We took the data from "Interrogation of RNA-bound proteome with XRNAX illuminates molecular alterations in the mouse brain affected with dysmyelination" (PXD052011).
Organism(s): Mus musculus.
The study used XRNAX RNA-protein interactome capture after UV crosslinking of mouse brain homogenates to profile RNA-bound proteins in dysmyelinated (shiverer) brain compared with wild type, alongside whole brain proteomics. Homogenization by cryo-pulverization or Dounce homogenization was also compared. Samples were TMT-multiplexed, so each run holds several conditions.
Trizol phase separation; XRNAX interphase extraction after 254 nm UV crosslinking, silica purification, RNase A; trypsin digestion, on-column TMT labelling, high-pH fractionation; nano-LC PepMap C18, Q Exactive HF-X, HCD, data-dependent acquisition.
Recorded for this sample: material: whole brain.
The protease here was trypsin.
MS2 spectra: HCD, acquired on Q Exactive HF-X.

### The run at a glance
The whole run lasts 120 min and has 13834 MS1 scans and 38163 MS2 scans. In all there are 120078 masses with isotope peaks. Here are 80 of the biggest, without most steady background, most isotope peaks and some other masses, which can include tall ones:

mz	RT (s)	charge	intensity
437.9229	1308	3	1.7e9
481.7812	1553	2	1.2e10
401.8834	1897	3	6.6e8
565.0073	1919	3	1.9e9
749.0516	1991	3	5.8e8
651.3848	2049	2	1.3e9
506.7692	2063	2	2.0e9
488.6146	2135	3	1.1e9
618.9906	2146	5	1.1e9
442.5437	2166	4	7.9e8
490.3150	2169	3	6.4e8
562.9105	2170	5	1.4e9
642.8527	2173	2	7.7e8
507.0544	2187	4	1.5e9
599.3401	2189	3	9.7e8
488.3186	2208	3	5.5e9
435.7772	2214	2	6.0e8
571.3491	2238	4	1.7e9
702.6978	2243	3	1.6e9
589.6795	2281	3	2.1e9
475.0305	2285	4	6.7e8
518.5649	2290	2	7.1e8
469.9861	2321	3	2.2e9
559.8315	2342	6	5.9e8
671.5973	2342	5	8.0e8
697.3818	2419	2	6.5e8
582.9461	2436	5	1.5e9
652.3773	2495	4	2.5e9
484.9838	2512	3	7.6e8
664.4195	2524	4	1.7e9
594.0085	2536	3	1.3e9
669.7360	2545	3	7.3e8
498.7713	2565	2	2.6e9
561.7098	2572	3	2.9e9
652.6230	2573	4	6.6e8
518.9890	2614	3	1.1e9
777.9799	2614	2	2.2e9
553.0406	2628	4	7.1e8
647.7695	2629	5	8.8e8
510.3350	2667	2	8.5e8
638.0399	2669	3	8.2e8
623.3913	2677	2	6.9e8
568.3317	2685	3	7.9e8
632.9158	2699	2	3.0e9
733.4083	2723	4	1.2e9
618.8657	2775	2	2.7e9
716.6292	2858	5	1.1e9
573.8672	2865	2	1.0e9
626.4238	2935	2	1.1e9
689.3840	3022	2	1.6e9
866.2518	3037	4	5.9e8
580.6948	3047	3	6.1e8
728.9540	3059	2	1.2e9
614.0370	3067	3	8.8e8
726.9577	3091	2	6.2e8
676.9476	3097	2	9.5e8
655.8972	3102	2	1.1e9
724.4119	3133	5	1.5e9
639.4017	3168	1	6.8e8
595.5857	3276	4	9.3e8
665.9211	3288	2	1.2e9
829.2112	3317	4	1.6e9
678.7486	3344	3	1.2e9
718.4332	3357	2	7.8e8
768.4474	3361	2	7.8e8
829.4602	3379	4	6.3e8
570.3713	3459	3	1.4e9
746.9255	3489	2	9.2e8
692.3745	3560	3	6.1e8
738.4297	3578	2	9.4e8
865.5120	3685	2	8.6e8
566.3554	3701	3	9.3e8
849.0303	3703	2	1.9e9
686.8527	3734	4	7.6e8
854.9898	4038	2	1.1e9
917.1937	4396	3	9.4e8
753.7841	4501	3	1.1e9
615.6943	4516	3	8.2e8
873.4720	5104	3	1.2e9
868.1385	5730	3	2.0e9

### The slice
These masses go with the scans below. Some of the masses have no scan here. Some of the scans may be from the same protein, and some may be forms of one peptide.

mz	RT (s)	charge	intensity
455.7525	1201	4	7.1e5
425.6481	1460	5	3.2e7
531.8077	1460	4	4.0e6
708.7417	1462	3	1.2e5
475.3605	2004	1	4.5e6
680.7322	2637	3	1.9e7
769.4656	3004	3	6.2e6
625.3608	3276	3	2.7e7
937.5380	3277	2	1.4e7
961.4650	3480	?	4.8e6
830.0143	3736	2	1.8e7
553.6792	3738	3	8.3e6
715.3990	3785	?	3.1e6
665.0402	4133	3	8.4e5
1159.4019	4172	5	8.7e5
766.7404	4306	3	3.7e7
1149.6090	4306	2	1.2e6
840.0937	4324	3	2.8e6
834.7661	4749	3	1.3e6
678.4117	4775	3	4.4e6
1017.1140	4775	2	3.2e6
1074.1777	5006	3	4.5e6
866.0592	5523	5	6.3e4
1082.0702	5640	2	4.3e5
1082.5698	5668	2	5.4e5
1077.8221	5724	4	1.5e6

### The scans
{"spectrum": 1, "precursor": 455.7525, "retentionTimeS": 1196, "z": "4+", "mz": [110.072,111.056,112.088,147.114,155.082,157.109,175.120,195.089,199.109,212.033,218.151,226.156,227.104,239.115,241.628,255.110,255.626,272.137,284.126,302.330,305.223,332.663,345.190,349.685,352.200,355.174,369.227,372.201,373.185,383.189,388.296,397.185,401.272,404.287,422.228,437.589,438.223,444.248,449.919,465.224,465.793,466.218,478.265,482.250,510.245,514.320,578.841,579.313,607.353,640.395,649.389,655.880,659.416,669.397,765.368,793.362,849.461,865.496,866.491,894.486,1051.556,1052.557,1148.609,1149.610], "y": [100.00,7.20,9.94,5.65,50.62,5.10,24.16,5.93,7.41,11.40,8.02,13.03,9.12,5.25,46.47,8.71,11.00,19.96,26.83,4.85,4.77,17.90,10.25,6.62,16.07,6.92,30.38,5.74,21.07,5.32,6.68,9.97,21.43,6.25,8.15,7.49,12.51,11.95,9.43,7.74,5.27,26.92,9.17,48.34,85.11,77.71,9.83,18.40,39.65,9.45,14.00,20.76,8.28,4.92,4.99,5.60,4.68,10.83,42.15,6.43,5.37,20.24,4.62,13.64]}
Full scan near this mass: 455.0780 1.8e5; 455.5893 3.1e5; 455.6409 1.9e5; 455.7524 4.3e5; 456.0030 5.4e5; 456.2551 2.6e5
Likeliest peptide: RDTHPGEPEK[TMTpro]PPR, very high
From: Myelin expression factor 2 (Myef2, Q8C854)
Assigned peaks:
y(1)	175.120
y(3)	369.227
y(4)(2+)	401.272
y(5)(2+)	465.793
y(6)(2+)	514.320
y(7)(2+)	578.841
y(8)(2+)	607.353
y(9)(2+)	655.880
y(9)(3+)	437.589
b(2)	272.137
b(3)	373.185
b(4)	510.245
b(4)(2+)	255.626
b(6)(2+)	332.663
b(7)	793.362
b(7)(2+)	397.185
y(1)-18	157.109
y(3)-17	352.200
b(2)-17	255.110
b(3)-18	355.174
a(3)	345.190
a(4)	482.250
a(7)	765.368
int. PG	155.082
int. EP-28	199.109
int. EP	227.104
int. TH	239.115
int. PGE	284.126
imm. H	110.072
imm. R-17	112.088

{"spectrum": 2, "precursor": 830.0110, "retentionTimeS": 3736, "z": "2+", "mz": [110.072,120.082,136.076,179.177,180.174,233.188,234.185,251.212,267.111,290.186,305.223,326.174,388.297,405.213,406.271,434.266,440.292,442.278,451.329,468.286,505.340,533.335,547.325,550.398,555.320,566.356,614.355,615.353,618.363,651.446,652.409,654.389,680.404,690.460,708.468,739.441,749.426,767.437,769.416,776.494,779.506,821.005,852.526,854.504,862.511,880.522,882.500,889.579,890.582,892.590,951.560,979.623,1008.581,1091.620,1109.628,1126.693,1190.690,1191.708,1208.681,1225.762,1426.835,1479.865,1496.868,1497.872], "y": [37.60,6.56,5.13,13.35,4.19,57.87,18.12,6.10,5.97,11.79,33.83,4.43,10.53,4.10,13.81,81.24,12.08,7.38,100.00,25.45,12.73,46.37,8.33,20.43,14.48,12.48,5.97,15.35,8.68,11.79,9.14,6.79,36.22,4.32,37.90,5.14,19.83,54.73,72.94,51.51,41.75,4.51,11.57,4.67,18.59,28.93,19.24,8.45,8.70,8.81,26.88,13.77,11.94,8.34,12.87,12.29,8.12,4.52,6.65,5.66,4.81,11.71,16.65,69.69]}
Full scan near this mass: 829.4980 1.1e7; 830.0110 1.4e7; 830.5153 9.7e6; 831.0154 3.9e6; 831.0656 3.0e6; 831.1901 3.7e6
Likeliest peptide: [TMTpro]-EVFSIAGTVK[TMTpro], very high
From: Myelin expression factor 2 (Myef2, Q8C854)
Assigned peaks:
y(1)	451.329
y(2)	550.398
y(3)	651.446
y(4)	708.468
y(5)	779.506
y(6)	892.590
y(7)	979.623
y(8)	1126.693
y(9)	1225.762
b(1)	434.266
b(2)	533.335
b(3)	680.404
b(4)	767.437
b(5)	880.522
b(6)	951.560
b(7)	1008.581
b(8)	1109.628
y(4)-18	690.460
b(4)-18	749.426
b(5)-18	862.511
b(8)-18	1091.620
b(9)-18	1190.690
a(1)	406.271
a(2)	505.340
a(3)	652.409
a(4)	739.441
a(5)	852.526
parent-18(2+)	821.005
imm. F	120.082

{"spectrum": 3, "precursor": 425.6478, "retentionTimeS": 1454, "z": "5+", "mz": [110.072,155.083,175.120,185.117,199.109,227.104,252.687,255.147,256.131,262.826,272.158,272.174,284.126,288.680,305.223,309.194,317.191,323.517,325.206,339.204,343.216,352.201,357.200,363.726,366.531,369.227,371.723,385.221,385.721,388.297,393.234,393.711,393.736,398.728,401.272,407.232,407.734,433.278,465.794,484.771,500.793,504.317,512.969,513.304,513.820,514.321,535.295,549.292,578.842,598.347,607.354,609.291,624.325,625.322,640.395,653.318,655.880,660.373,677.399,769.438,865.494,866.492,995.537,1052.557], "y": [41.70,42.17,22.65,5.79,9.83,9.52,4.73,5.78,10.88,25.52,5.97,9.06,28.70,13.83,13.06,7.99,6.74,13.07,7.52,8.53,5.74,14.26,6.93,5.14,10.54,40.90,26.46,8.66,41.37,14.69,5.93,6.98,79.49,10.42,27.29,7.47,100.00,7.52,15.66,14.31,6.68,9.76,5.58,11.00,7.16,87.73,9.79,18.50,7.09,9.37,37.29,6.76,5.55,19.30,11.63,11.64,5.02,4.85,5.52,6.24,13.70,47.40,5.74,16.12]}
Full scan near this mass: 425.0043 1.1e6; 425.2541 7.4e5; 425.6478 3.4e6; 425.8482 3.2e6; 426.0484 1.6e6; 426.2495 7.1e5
Against scan 1, this peptide measures about 304.22 Da heavier. Recurring here: that scan's y(1), y(3), y(4)(2+), y(5)(2+), y(6)(2+), y(7)(2+), y(8)(2+) and y(9)(2+). Shifted by that mass, divided by the ion's charge: that scan's b(3) to 677.399, b(4)(2+) to 407.734, b(6)(2+) to 484.771, b(7)(2+) to 549.292.
Likeliest peptide: [TMTpro]-RDTHPGEPEK[TMTpro]PPR, very high
From: Myelin expression factor 2 (Myef2, Q8C854)
Assigned peaks:
y(1)	175.120
y(2)	272.174
y(3)	369.227
y(3)(2+)	185.117
y(4)(2+)	401.272
y(5)(2+)	465.794
y(6)(2+)	514.321
y(6)(3+)	343.216
y(7)(2+)	578.842
y(8)(2+)	607.354
y(9)(2+)	655.880
b(2)(2+)	288.680
b(3)	677.399
b(3)(2+)	339.204
b(4)(2+)	407.734
b(4)(3+)	272.158
b(6)(2+)	484.771
b(6)(3+)	323.517
b(7)(2+)	549.292
b(7)(3+)	366.531
y(2)-17	255.147
y(3)-17	352.201
y(8)-18(2+)	598.347
b(3)-17	660.373
b(4)-18(2+)	398.728
int. PG	155.083
int. EP-28	199.109
int. EP	227.104
int. PGE	284.126
imm. H	110.072

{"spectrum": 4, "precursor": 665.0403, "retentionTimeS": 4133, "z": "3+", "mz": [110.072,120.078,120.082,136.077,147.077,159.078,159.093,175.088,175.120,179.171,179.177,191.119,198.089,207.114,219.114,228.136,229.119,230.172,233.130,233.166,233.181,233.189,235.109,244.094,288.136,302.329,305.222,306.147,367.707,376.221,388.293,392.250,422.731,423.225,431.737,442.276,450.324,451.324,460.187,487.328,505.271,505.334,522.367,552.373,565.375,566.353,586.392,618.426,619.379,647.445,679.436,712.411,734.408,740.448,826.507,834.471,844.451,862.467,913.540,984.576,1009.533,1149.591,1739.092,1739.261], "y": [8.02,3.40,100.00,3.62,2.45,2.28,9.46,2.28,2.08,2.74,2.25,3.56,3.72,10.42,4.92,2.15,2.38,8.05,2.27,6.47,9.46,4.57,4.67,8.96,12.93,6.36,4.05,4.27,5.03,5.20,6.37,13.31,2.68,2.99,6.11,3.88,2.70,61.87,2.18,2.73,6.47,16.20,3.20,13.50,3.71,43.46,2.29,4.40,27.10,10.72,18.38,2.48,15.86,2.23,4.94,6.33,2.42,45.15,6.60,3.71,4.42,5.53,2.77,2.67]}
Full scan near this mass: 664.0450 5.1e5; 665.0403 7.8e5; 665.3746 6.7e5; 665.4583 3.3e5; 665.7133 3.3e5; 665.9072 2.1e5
Likeliest peptide: [TMTpro]-SLNN[Deamidated]QFASFIDK[TMTpro], very high
From: Keratin, type II cytoskeletal 1 (KRT1, P04264, Homo sapiens) (or a close relative), a common contaminant
Assigned peaks:
y(1)	451.324
y(2)	566.353
y(3)	679.436
y(4)	826.507
y(5)	913.540
y(6)	984.576
b(1)	392.250
b(2)	505.334
b(3)	619.379
b(4)	734.408
b(5)	862.467
b(6)	1009.533
b(2)-18	487.328
b(5)-18	844.451
b(8)-18	1149.591
a(5)	834.471
int. AS	159.078
int. FA-28	191.119
int. SF-28	207.114
int. FA	219.114
int. LN	228.136
int. ID	229.119
int. SF	235.109
int. N[Deamidated]Q	244.094
int. FAS-18	288.136
int. FAS	306.147
imm. F	120.082

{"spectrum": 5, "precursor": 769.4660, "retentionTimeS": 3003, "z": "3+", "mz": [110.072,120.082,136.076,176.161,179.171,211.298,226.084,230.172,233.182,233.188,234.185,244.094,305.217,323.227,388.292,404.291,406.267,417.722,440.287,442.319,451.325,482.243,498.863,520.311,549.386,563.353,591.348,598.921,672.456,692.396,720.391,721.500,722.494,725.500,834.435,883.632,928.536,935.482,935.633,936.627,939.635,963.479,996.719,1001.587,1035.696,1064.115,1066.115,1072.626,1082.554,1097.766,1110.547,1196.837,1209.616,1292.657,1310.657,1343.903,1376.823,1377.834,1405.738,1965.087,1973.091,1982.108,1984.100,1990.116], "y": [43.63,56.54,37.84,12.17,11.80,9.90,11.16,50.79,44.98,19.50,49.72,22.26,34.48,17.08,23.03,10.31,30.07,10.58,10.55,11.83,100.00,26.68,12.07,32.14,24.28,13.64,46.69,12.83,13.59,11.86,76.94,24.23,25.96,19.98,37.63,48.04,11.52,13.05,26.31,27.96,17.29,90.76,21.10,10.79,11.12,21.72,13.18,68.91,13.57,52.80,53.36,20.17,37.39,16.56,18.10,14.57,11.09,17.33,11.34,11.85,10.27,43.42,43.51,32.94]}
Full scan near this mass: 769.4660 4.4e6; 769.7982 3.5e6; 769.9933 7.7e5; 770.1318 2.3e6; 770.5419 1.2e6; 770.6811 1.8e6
Likeliest peptide: [TMTpro]-TNAENEFVTIK[TMTpro]K[TMTpro], very high
From: Keratin, type II cytoskeletal 1 (KRT1, P04264, Homo sapiens) (or a close relative), a common contaminant
Assigned peaks:
y(1)	451.325
y(2)	883.632
y(2)(2+)	442.319
y(3)	996.719
y(3)(2+)	498.863
y(4)	1097.766
y(4)(2+)	549.386
y(5)	1196.837
y(5)(2+)	598.921
y(6)	1343.903
y(6)(2+)	672.456
b(1)	406.267
b(2)	520.311
b(3)	591.348
b(4)	720.391
b(5)	834.435
b(6)	963.479
b(7)	1110.547
b(8)	1209.616
b(9)	1310.657
b(11)(2+)	928.536
b(9)-18	1292.657
b(10)-18	1405.738
a(3)	563.353
a(4)	692.396
a(6)	935.482
a(7)	1082.554
int. EN-18	226.084
int. EN	244.094
imm. F	120.082
intact tag	305.217

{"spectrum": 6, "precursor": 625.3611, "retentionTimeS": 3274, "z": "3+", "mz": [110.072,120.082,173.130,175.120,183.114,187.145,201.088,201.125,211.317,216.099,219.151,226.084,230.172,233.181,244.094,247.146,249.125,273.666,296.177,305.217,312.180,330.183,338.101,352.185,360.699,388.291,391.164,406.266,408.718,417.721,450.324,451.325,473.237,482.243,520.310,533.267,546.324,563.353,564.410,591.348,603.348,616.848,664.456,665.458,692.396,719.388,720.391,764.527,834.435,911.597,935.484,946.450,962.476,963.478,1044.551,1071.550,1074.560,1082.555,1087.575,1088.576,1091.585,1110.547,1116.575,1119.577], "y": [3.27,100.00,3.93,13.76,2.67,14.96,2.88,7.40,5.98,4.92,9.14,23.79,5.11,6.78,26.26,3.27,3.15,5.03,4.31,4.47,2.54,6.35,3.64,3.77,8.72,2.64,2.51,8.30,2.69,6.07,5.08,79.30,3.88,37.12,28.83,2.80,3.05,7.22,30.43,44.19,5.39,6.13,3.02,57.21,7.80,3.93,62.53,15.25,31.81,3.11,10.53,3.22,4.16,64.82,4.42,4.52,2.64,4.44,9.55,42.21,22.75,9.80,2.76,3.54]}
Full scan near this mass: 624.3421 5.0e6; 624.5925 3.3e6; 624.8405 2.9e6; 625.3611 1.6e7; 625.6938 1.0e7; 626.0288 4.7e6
Compared with scan 5, this peptide measures about 432.31 Da lighter. Shared peaks include scan 5's b(1), b(2), b(3), b(4), b(5), b(6), b(7) and y(1). Moved by the same mass: that scan's y(3) to 564.410 (y(2) here), y(4) to 665.458 (y(3) here), y(5) to 764.527 (y(4) here), y(6) to 911.597 (y(5) here).
Likeliest peptide: [TMTpro]-TNAENEFVTIK[TMTpro], very high
From: Keratin, type II cytoskeletal 1 (KRT1, P04264, Homo sapiens) (or a close relative), a common contaminant
Assigned peaks:
y(1)	451.325
y(2)	564.410
y(3)	665.458
y(4)	764.527
y(5)	911.597
b(1)	406.266
b(2)	520.310
b(3)	591.348
b(4)	720.391
b(5)	834.435
b(6)	963.478
b(7)	1110.547
b(6)-17	946.450
a(3)	563.353
a(4)	692.396
a(6)	935.484
a(7)	1082.555
int. VT-28	173.130
int. VT-18	183.114
int. AE	201.088
int. VT	201.125
int. EN-28	216.099
int. FV-28	219.151
int. EN-18	226.084
int. EN	244.094
int. FV	247.146
int. NEF	391.164
imm. F	120.082
intact tag	305.217

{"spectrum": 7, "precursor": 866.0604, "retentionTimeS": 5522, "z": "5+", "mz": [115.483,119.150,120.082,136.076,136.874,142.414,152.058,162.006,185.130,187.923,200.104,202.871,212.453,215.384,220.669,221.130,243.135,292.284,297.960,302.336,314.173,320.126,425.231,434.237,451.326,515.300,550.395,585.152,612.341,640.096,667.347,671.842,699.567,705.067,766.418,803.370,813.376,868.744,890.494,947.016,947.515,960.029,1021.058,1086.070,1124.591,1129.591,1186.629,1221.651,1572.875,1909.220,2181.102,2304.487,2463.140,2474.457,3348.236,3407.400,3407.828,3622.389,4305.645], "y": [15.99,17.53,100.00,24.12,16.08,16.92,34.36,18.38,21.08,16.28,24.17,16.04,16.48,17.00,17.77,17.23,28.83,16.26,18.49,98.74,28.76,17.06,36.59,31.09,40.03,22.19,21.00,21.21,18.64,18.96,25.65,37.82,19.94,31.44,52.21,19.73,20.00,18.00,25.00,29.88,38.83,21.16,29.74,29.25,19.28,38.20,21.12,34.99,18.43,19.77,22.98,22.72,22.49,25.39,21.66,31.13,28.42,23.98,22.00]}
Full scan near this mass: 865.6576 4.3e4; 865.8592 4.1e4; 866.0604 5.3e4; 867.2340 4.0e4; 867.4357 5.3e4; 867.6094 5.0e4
Likeliest peptide: [TMTpro]-GM[Oxidation]GTVTFEQAIEAVQAISMFNGQFLFDRPMHVK[TMTpro] picked at isotope +2, high
From: Myelin expression factor 2 (Myef2, Q8C854)
Assigned peaks:
y(1)	451.326
y(2)	550.395
y(13)(2+)	947.016
y(15)(2+)	1086.070
y(16)(2+)	1129.591
y(18)(2+)	1221.651
b(4)	667.347
b(5)	766.418
int. AIE	314.173
imm. F	120.082
y(13)(2+) iso1	947.515

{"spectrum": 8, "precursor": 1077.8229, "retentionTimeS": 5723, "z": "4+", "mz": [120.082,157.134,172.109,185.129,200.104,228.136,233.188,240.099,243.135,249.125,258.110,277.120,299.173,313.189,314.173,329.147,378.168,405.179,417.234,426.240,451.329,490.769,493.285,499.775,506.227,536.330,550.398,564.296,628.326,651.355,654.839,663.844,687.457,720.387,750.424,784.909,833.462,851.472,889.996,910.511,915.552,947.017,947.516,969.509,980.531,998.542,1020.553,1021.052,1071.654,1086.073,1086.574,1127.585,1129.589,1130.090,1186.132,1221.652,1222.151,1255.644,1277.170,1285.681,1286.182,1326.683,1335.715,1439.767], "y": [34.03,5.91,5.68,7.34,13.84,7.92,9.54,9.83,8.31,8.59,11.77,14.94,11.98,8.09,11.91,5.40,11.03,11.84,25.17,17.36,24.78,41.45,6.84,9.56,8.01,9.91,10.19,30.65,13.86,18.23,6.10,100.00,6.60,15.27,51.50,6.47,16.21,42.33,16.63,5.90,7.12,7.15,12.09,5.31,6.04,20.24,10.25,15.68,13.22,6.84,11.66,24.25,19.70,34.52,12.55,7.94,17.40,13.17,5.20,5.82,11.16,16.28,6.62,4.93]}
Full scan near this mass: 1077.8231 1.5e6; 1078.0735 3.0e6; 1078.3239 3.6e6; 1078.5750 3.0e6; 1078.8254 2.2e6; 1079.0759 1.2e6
Likeliest peptide: [TMTpro]-GMGTVTFEQAIEAVQAISMFNGQFLFDRPMHVK[TMTpro], very high
From: Myelin expression factor 2 (Myef2, Q8C854)
Assigned peaks:
y(1)	451.329
y(2)	550.398
y(3)	687.457
y(5)	915.552
y(6)	1071.654
y(6)(2+)	536.330
y(12)(2+)	889.996
y(13)(2+)	947.017
y(14)(2+)	1020.553
y(15)(2+)	1086.073
y(16)(2+)	1129.589
y(17)(2+)	1186.132
y(18)(2+)	1221.652
y(19)(2+)	1285.681
b(2)	493.285
b(4)	651.355
b(5)	750.424
b(6)	851.472
b(7)	998.542
b(8)	1127.585
b(9)	1255.644
b(10)	1326.683
b(11)	1439.767
y(19)-17(2+)	1277.170
b(6)-18	833.462
b(7)-18	980.531
int. AI-28	157.134
int. QA-28	172.109
int. AI	185.129
int. QA	200.104
int. VQ	228.136
int. EQ-18	240.099
int. IE	243.135
int. TF	249.125
int. EQ	258.110
int. FE	277.120
int. AVQ	299.173
int. QAI	313.189
int. AIE	314.173
int. EQA	329.147
int. TFE	378.168
int. FEQ	405.179
int. TFEQ	506.227
imm. F	120.082
y(13)(2+) iso1	947.516
y(14)(2+) iso1	1021.052
y(15)(2+) iso1	1086.574
y(16)(2+) iso1	1130.090
y(18)(2+) iso1	1222.151
y(19)(2+) iso1	1286.182

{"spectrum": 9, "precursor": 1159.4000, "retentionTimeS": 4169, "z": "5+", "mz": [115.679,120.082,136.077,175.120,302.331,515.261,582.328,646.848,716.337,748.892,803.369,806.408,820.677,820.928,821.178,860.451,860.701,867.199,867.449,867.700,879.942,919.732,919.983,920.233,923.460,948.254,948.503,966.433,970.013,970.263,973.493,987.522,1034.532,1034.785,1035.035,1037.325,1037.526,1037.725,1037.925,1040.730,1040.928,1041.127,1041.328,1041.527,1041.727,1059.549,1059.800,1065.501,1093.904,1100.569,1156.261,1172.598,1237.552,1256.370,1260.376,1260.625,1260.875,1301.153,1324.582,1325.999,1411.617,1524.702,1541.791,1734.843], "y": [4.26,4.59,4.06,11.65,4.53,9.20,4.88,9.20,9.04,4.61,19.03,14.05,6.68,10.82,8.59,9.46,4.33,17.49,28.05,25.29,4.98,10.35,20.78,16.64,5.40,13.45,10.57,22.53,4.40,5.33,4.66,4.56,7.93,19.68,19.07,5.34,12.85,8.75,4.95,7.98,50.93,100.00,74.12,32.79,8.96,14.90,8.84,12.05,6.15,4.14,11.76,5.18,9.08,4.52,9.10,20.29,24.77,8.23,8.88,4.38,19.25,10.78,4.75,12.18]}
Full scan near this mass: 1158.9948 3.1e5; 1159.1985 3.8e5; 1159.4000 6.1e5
Likeliest peptide: no peptide assigned

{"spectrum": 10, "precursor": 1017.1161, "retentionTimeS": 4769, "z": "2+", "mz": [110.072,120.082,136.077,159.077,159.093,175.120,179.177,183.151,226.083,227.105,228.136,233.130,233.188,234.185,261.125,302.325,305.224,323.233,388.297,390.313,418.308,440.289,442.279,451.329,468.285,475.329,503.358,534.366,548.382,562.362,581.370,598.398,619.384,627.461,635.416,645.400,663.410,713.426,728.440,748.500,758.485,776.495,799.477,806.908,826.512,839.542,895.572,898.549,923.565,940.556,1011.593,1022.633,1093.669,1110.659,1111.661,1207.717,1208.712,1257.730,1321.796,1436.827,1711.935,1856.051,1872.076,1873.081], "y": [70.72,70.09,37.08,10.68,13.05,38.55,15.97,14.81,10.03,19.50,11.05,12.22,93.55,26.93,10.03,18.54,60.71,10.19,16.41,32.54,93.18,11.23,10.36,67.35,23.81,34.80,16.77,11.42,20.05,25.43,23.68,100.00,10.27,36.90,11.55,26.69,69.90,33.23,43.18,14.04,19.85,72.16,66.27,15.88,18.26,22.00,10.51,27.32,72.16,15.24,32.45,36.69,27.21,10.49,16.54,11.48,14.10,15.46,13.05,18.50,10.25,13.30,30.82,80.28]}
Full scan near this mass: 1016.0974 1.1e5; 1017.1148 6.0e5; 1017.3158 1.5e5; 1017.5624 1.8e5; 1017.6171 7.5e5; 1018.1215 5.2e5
Likeliest peptide: [TMTpro]-LGSTIFVANLDFK[TMTpro], very high
From: Myelin expression factor 2 (Myef2, Q8C854)
Assigned peaks:
y(1)	451.329
y(2)	598.398
y(3)	713.426
y(4)	826.512
y(5)	940.556
y(6)	1011.593
y(7)	1110.659
y(8)	1257.730
b(1)	418.308
b(2)	475.329
b(3)	562.362
b(4)	663.410
b(5)	776.495
b(6)	923.565
b(7)	1022.633
b(8)	1093.669
b(9)	1207.717
y(2)-17	581.370
b(4)-18	645.400
b(5)-18	758.485
a(1)	390.313
a(3)	534.366
a(4)	635.416
a(5)	748.500
a(6)	895.572
int. NL	228.136
imm. F	120.082
b(9) iso1	1208.712

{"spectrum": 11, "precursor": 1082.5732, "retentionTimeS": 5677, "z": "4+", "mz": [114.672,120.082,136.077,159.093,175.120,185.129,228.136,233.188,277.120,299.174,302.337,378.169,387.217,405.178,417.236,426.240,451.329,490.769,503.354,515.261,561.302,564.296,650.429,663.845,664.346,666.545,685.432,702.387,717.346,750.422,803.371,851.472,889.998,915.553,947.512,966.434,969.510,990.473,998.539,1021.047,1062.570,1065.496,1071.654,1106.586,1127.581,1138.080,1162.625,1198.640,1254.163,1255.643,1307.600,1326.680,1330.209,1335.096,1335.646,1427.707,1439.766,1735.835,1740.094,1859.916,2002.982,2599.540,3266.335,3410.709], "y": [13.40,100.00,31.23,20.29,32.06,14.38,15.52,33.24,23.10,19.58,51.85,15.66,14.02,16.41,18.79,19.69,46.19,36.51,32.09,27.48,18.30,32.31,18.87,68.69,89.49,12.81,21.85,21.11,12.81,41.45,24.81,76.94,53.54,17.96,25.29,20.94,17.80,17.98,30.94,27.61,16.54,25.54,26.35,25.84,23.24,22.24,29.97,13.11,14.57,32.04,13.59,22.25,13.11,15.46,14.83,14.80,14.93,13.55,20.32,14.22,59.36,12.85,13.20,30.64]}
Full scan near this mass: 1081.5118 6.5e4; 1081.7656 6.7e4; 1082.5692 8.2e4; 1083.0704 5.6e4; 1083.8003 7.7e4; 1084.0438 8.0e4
Likeliest peptide: [TMTpro]-GMGTVTFEQAIEAVQAISM[Oxidation]FN[Deamidated]GQFLFDRPMHVK[TMTpro] picked at isotope +2, high
From: Myelin expression factor 2 (Myef2, Q8C854)
Assigned peaks:
y(1)	451.329
y(5)	915.553
y(6)	1071.654
y(12)(2+)	889.998
y(13)(2+)	947.512
y(14)(2+)	1021.047
y(16)(2+)	1138.080
b(5)	750.422
b(6)	851.472
b(7)	998.539
b(8)	1127.581
b(9)	1255.643
b(10)	1326.680
b(11)	1439.766
b(28)	3410.709
int. AVQ	299.174
int. TFE	378.169
int. FEQ	405.178
imm. F	120.082

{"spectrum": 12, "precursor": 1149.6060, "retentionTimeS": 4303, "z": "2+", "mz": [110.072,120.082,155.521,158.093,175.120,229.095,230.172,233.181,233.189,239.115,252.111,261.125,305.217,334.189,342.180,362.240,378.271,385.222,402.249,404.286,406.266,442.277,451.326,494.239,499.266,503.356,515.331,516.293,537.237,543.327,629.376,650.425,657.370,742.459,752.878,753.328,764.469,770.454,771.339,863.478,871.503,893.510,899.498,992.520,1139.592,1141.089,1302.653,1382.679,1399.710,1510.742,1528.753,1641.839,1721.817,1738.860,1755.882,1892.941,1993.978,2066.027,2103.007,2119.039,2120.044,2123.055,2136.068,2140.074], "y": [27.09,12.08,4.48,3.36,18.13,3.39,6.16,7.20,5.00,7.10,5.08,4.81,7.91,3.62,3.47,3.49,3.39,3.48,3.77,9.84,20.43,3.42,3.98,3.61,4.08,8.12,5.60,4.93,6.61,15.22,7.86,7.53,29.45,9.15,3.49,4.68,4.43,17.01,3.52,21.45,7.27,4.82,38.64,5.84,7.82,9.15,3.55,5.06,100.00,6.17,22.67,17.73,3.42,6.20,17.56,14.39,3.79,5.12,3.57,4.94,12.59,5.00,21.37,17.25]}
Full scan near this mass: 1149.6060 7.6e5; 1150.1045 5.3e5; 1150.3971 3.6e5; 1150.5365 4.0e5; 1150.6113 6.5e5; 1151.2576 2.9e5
Likeliest peptide: [TMTpro]-THNLEPYFESFINNLR, very high
From: Keratin, type II cytoskeletal 1 (KRT1, P04264, Homo sapiens) (or a close relative), a common contaminant
Assigned peaks:
y(1)	175.120
y(3)	402.249
y(4)	516.293
y(5)	629.376
y(7)	863.478
y(8)	992.520
y(9)	1139.592
y(10)	1302.653
y(11)	1399.710
y(12)	1528.753
y(13)	1641.839
y(14)	1755.882
y(15)	1892.941
b(1)	406.266
b(2)	543.327
b(3)	657.370
b(4)	770.454
b(5)	899.498
y(1)-17	158.093
y(3)-17	385.222
y(4)-17	499.266
y(11)-17	1382.679
y(12)-18	1510.742
y(14)-17	1738.860
b(10)-18(2+)	752.878
b(14)-17	1993.978
a(1)	378.271
a(2)	515.331
a(4)	742.459
a(5)	871.503
parent-17(2+)	1141.089
int. NN	229.095
int. HN	252.111
int. PY	261.125
int. INN	342.180
int. HNLE	494.239
int. EPYF	537.237
int. PYFESF	771.339
imm. H	110.072
imm. F	120.082
intact tag	305.217

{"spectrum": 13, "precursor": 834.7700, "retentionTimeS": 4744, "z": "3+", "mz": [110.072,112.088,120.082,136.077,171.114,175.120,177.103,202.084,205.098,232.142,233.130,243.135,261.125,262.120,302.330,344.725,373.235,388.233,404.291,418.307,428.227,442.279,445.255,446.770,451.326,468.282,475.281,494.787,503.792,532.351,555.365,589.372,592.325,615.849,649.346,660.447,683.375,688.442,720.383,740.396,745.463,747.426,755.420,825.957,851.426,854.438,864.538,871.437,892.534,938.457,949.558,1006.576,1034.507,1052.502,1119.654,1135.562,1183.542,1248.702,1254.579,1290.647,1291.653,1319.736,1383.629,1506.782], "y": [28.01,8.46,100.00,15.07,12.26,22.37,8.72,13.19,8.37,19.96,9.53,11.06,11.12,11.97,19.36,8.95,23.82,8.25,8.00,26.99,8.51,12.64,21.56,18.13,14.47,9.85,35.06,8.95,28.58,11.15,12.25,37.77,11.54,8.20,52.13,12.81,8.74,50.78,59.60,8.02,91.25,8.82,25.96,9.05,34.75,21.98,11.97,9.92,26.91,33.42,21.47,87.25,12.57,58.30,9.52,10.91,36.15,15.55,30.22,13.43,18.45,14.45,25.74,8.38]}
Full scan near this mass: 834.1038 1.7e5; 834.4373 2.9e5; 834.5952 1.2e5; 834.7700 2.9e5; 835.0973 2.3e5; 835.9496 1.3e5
Likeliest peptide: [TMTpro]-IGGGVGFGGLEAMNSMAGFGGVGR, very high
From: Myelin expression factor 2 (Myef2, Q8C854)
Assigned peaks:
y(1)	175.120
y(2)	232.142
y(4)	388.233
y(5)	445.255
y(6)	592.325
y(7)	649.346
y(8)	720.383
y(9)	851.426
y(10)	938.457
y(11)	1052.502
y(12)	1183.542
y(13)	1254.579
y(14)	1383.629
b(3)	532.351
b(4)	589.372
b(5)	688.442
b(6)	745.463
b(7)	892.534
b(8)	949.558
b(9)	1006.576
b(10)	1119.654
b(11)	1248.702
b(12)	1319.736
y(5)-17	428.227
a(7)	864.538
int. GL	171.114
int. GF-28	177.103
int. NS	202.084
int. GF	205.098
int. LE	243.135
int. GFG	262.120
imm. R-17	112.088
imm. F	120.082

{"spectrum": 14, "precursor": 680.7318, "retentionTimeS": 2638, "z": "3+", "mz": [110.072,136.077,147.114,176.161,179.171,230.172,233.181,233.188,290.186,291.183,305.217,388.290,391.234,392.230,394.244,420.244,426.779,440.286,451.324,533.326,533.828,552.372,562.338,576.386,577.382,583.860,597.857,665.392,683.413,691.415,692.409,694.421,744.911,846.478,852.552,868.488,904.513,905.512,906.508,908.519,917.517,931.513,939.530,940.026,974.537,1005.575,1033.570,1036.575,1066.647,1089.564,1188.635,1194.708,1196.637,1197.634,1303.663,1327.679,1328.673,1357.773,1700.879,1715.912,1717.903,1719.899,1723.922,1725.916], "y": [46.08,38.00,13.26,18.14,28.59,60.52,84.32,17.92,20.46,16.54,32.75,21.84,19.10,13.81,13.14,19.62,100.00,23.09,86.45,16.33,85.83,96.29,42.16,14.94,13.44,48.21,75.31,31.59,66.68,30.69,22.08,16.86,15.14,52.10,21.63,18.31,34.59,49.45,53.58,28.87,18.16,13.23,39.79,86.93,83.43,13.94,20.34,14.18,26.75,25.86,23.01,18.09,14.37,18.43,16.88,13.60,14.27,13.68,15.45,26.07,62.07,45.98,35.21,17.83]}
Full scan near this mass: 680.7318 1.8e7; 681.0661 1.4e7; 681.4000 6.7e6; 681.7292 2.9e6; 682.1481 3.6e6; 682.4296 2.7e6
Likeliest peptide: [TMTpro]-K[TMTpro]DVDGAYMTK[TMTpro], very high
From: Keratin, type II cytoskeletal 1 (KRT1, P04264, Homo sapiens) (or a close relative), a common contaminant
Assigned peaks:
y(1)	451.324
y(2)	552.372
y(3)	683.413
y(4)	846.478
y(5)	917.517
y(6)	974.537
y(7)	1089.564
y(8)	1188.635
y(9)	1303.663
b(2)	852.552
b(2)(2+)	426.779
b(4)	1066.647
b(4)(2+)	533.828
b(5)(2+)	562.338
b(6)	1194.708
b(6)(2+)	597.857
b(7)	1357.773
b(8)(2+)	744.911
imm. Y	136.077
intact tag	305.217

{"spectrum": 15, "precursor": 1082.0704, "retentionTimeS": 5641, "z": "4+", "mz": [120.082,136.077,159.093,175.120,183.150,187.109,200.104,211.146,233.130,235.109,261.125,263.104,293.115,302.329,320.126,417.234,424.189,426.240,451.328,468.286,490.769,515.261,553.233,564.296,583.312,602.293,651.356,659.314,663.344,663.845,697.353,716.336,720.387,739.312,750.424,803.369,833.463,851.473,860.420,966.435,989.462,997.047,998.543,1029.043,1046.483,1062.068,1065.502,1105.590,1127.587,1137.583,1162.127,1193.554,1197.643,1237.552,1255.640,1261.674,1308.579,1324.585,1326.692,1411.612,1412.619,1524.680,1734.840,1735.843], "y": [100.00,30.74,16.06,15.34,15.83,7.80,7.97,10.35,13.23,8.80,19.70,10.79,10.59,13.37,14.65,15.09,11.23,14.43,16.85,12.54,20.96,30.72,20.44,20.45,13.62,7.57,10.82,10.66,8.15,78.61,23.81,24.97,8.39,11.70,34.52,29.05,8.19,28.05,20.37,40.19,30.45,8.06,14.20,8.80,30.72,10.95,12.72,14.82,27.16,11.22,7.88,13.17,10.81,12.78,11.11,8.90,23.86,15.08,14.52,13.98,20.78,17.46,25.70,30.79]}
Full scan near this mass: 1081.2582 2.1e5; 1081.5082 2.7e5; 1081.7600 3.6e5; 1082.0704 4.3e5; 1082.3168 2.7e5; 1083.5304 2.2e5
Likeliest peptide: [TMTpro]-GMGTVTFEQAIEAVQAISMFN[Deamidated]GQFLFDRPM[Oxidation]HVK[TMTpro], low / [TMTpro]-GMGTVTFEQAIEAVQAISMFNGQFLFDRPM[Oxidation]HVK[TMTpro] picked at isotope +1, very low
The 1 Da shift has two readings: isotope or deamidation.
From: Myelin expression factor 2 (Myef2, Q8C854), if the peptide is right
Assigned peaks, assuming the first:
y(1)	451.328
y(14)(2+)	1029.043
b(4)	651.356
b(5)	750.424
b(6)	851.473
b(7)	998.543
b(8)	1127.587
b(9)	1255.640
b(10)	1326.692
y(14)-64(2+)	997.047
b(6)-18	833.463
int. FN[Deamidated]G	320.126
imm. F	120.082

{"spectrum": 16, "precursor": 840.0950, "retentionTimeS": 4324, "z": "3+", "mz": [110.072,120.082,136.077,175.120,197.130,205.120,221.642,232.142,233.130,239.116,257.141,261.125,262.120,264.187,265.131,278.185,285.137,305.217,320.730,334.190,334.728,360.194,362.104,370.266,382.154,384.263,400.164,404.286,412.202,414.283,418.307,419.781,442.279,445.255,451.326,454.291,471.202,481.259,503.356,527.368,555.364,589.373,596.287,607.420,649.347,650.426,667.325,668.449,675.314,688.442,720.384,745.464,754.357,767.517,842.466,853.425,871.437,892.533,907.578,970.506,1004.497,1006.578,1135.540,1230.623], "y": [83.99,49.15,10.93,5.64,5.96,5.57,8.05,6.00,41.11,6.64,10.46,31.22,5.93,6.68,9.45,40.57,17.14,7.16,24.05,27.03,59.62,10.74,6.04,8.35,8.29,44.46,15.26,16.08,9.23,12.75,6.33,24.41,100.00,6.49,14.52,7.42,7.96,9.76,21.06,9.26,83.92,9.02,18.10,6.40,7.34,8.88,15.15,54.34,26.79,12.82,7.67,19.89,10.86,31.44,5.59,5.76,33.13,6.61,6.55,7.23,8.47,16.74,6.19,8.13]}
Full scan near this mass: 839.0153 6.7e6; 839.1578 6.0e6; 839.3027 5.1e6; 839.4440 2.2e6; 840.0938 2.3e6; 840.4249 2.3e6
Compared with scan 13, this peptide measures about 15.98 Da heavier. The peaks in common include scan 13's b(6), b(7), b(9), y(1), y(2), y(5), y(7) and y(8).
Likeliest peptide: [TMTpro]-IGGGVGFGGLEAM[Oxidation]NSMAGFGGVGR, low / [TMTpro]-IGGGVGFGGLEAMNSM[Oxidation]AGFGGVGR, very low
Positional isomers that this scan does not fully resolve.
From: Myelin expression factor 2 (Myef2, Q8C854)
Assigned peaks, assuming the first:
y(1)	175.120
y(2)	232.142
y(5)	445.255
y(7)	649.347
y(8)	720.384
b(1)	418.307
b(4)	589.373
b(5)	688.442
b(6)	745.464
b(7)	892.533
b(9)	1006.578
y(12)-64	1135.540
imm. F	120.082
intact tag	305.217

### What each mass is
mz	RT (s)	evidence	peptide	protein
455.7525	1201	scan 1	RDTHPGEPEK[TMTpro]PPR	Myef2
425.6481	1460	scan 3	[TMTpro]-RDTHPGEPEK[TMTpro]PPR	Myef2
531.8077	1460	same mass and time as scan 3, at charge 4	[TMTpro]-RDTHPGEPEK[TMTpro]PPR	Myef2
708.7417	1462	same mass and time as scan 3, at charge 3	[TMTpro]-RDTHPGEPEK[TMTpro]PPR	Myef2
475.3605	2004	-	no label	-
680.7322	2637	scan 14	[TMTpro]-K[TMTpro]DVDGAYMTK[TMTpro]	KRT1 of Homo sapiens (or a close relative), a contaminant
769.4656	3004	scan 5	[TMTpro]-TNAENEFVTIK[TMTpro]K[TMTpro]	KRT1 of Homo sapiens (or a close relative), a contaminant
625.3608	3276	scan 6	[TMTpro]-TNAENEFVTIK[TMTpro]	KRT1 of Homo sapiens (or a close relative), a contaminant
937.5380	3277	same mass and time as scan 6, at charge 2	[TMTpro]-TNAENEFVTIK[TMTpro]	KRT1 of Homo sapiens (or a close relative), a contaminant
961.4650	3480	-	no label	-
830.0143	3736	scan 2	[TMTpro]-EVFSIAGTVK[TMTpro]	Myef2
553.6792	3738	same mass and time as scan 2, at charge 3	[TMTpro]-EVFSIAGTVK[TMTpro]	Myef2
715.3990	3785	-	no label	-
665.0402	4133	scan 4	[TMTpro]-SLNN[Deamidated]QFASFIDK[TMTpro]	KRT1 of Homo sapiens (or a close relative), a contaminant
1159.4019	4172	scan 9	no label	-
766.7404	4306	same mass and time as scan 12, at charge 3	[TMTpro]-THNLEPYFESFINNLR	KRT1 of Homo sapiens (or a close relative), a contaminant
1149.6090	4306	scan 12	[TMTpro]-THNLEPYFESFINNLR	KRT1 of Homo sapiens (or a close relative), a contaminant
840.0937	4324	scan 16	[TMTpro]-IGGGVGFGGLEAM[Oxidation]NSMAGFGGVGR (site uncertain)	Myef2
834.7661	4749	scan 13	[TMTpro]-IGGGVGFGGLEAMNSMAGFGGVGR	Myef2
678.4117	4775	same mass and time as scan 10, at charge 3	[TMTpro]-LGSTIFVANLDFK[TMTpro]	Myef2
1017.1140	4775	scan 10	[TMTpro]-LGSTIFVANLDFK[TMTpro]	Myef2
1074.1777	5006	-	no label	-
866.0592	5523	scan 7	[TMTpro]-GM[Oxidation]GTVTFEQAIEAVQAISMFNGQFLFDRPMHVK[TMTpro] picked at isotope +2	Myef2
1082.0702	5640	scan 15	[TMTpro]-GMGTVTFEQAIEAVQAISMFN[Deamidated]GQFLFDRPM[Oxidation]HVK[TMTpro] (only a guess)	Myef2, if the peptide is right
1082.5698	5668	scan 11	[TMTpro]-GMGTVTFEQAIEAVQAISM[Oxidation]FN[Deamidated]GQFLFDRPMHVK[TMTpro] picked at isotope +2	Myef2
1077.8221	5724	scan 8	[TMTpro]-GMGTVTFEQAIEAVQAISMFNGQFLFDRPMHVK[TMTpro]	Myef2

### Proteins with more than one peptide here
- Scans 1, 2, 3, 7, 8, 10, 11, 13 and 16: 5 peptides of Myelin expression factor 2 (Myef2, Q8C854). These scans cover residues 25-37, 222-234, 242-251, 265-297 and 368-391 of its 591 residues. Scan 15 may belong here too.
- Scans 4, 5, 6, 12 and 14: 5 peptides of Keratin, type II cytoskeletal 1 (KRT1, P04264, Homo sapiens), a common contaminant. These scans cover residues 186-197, 224-239 and 278-298 of its 644 residues.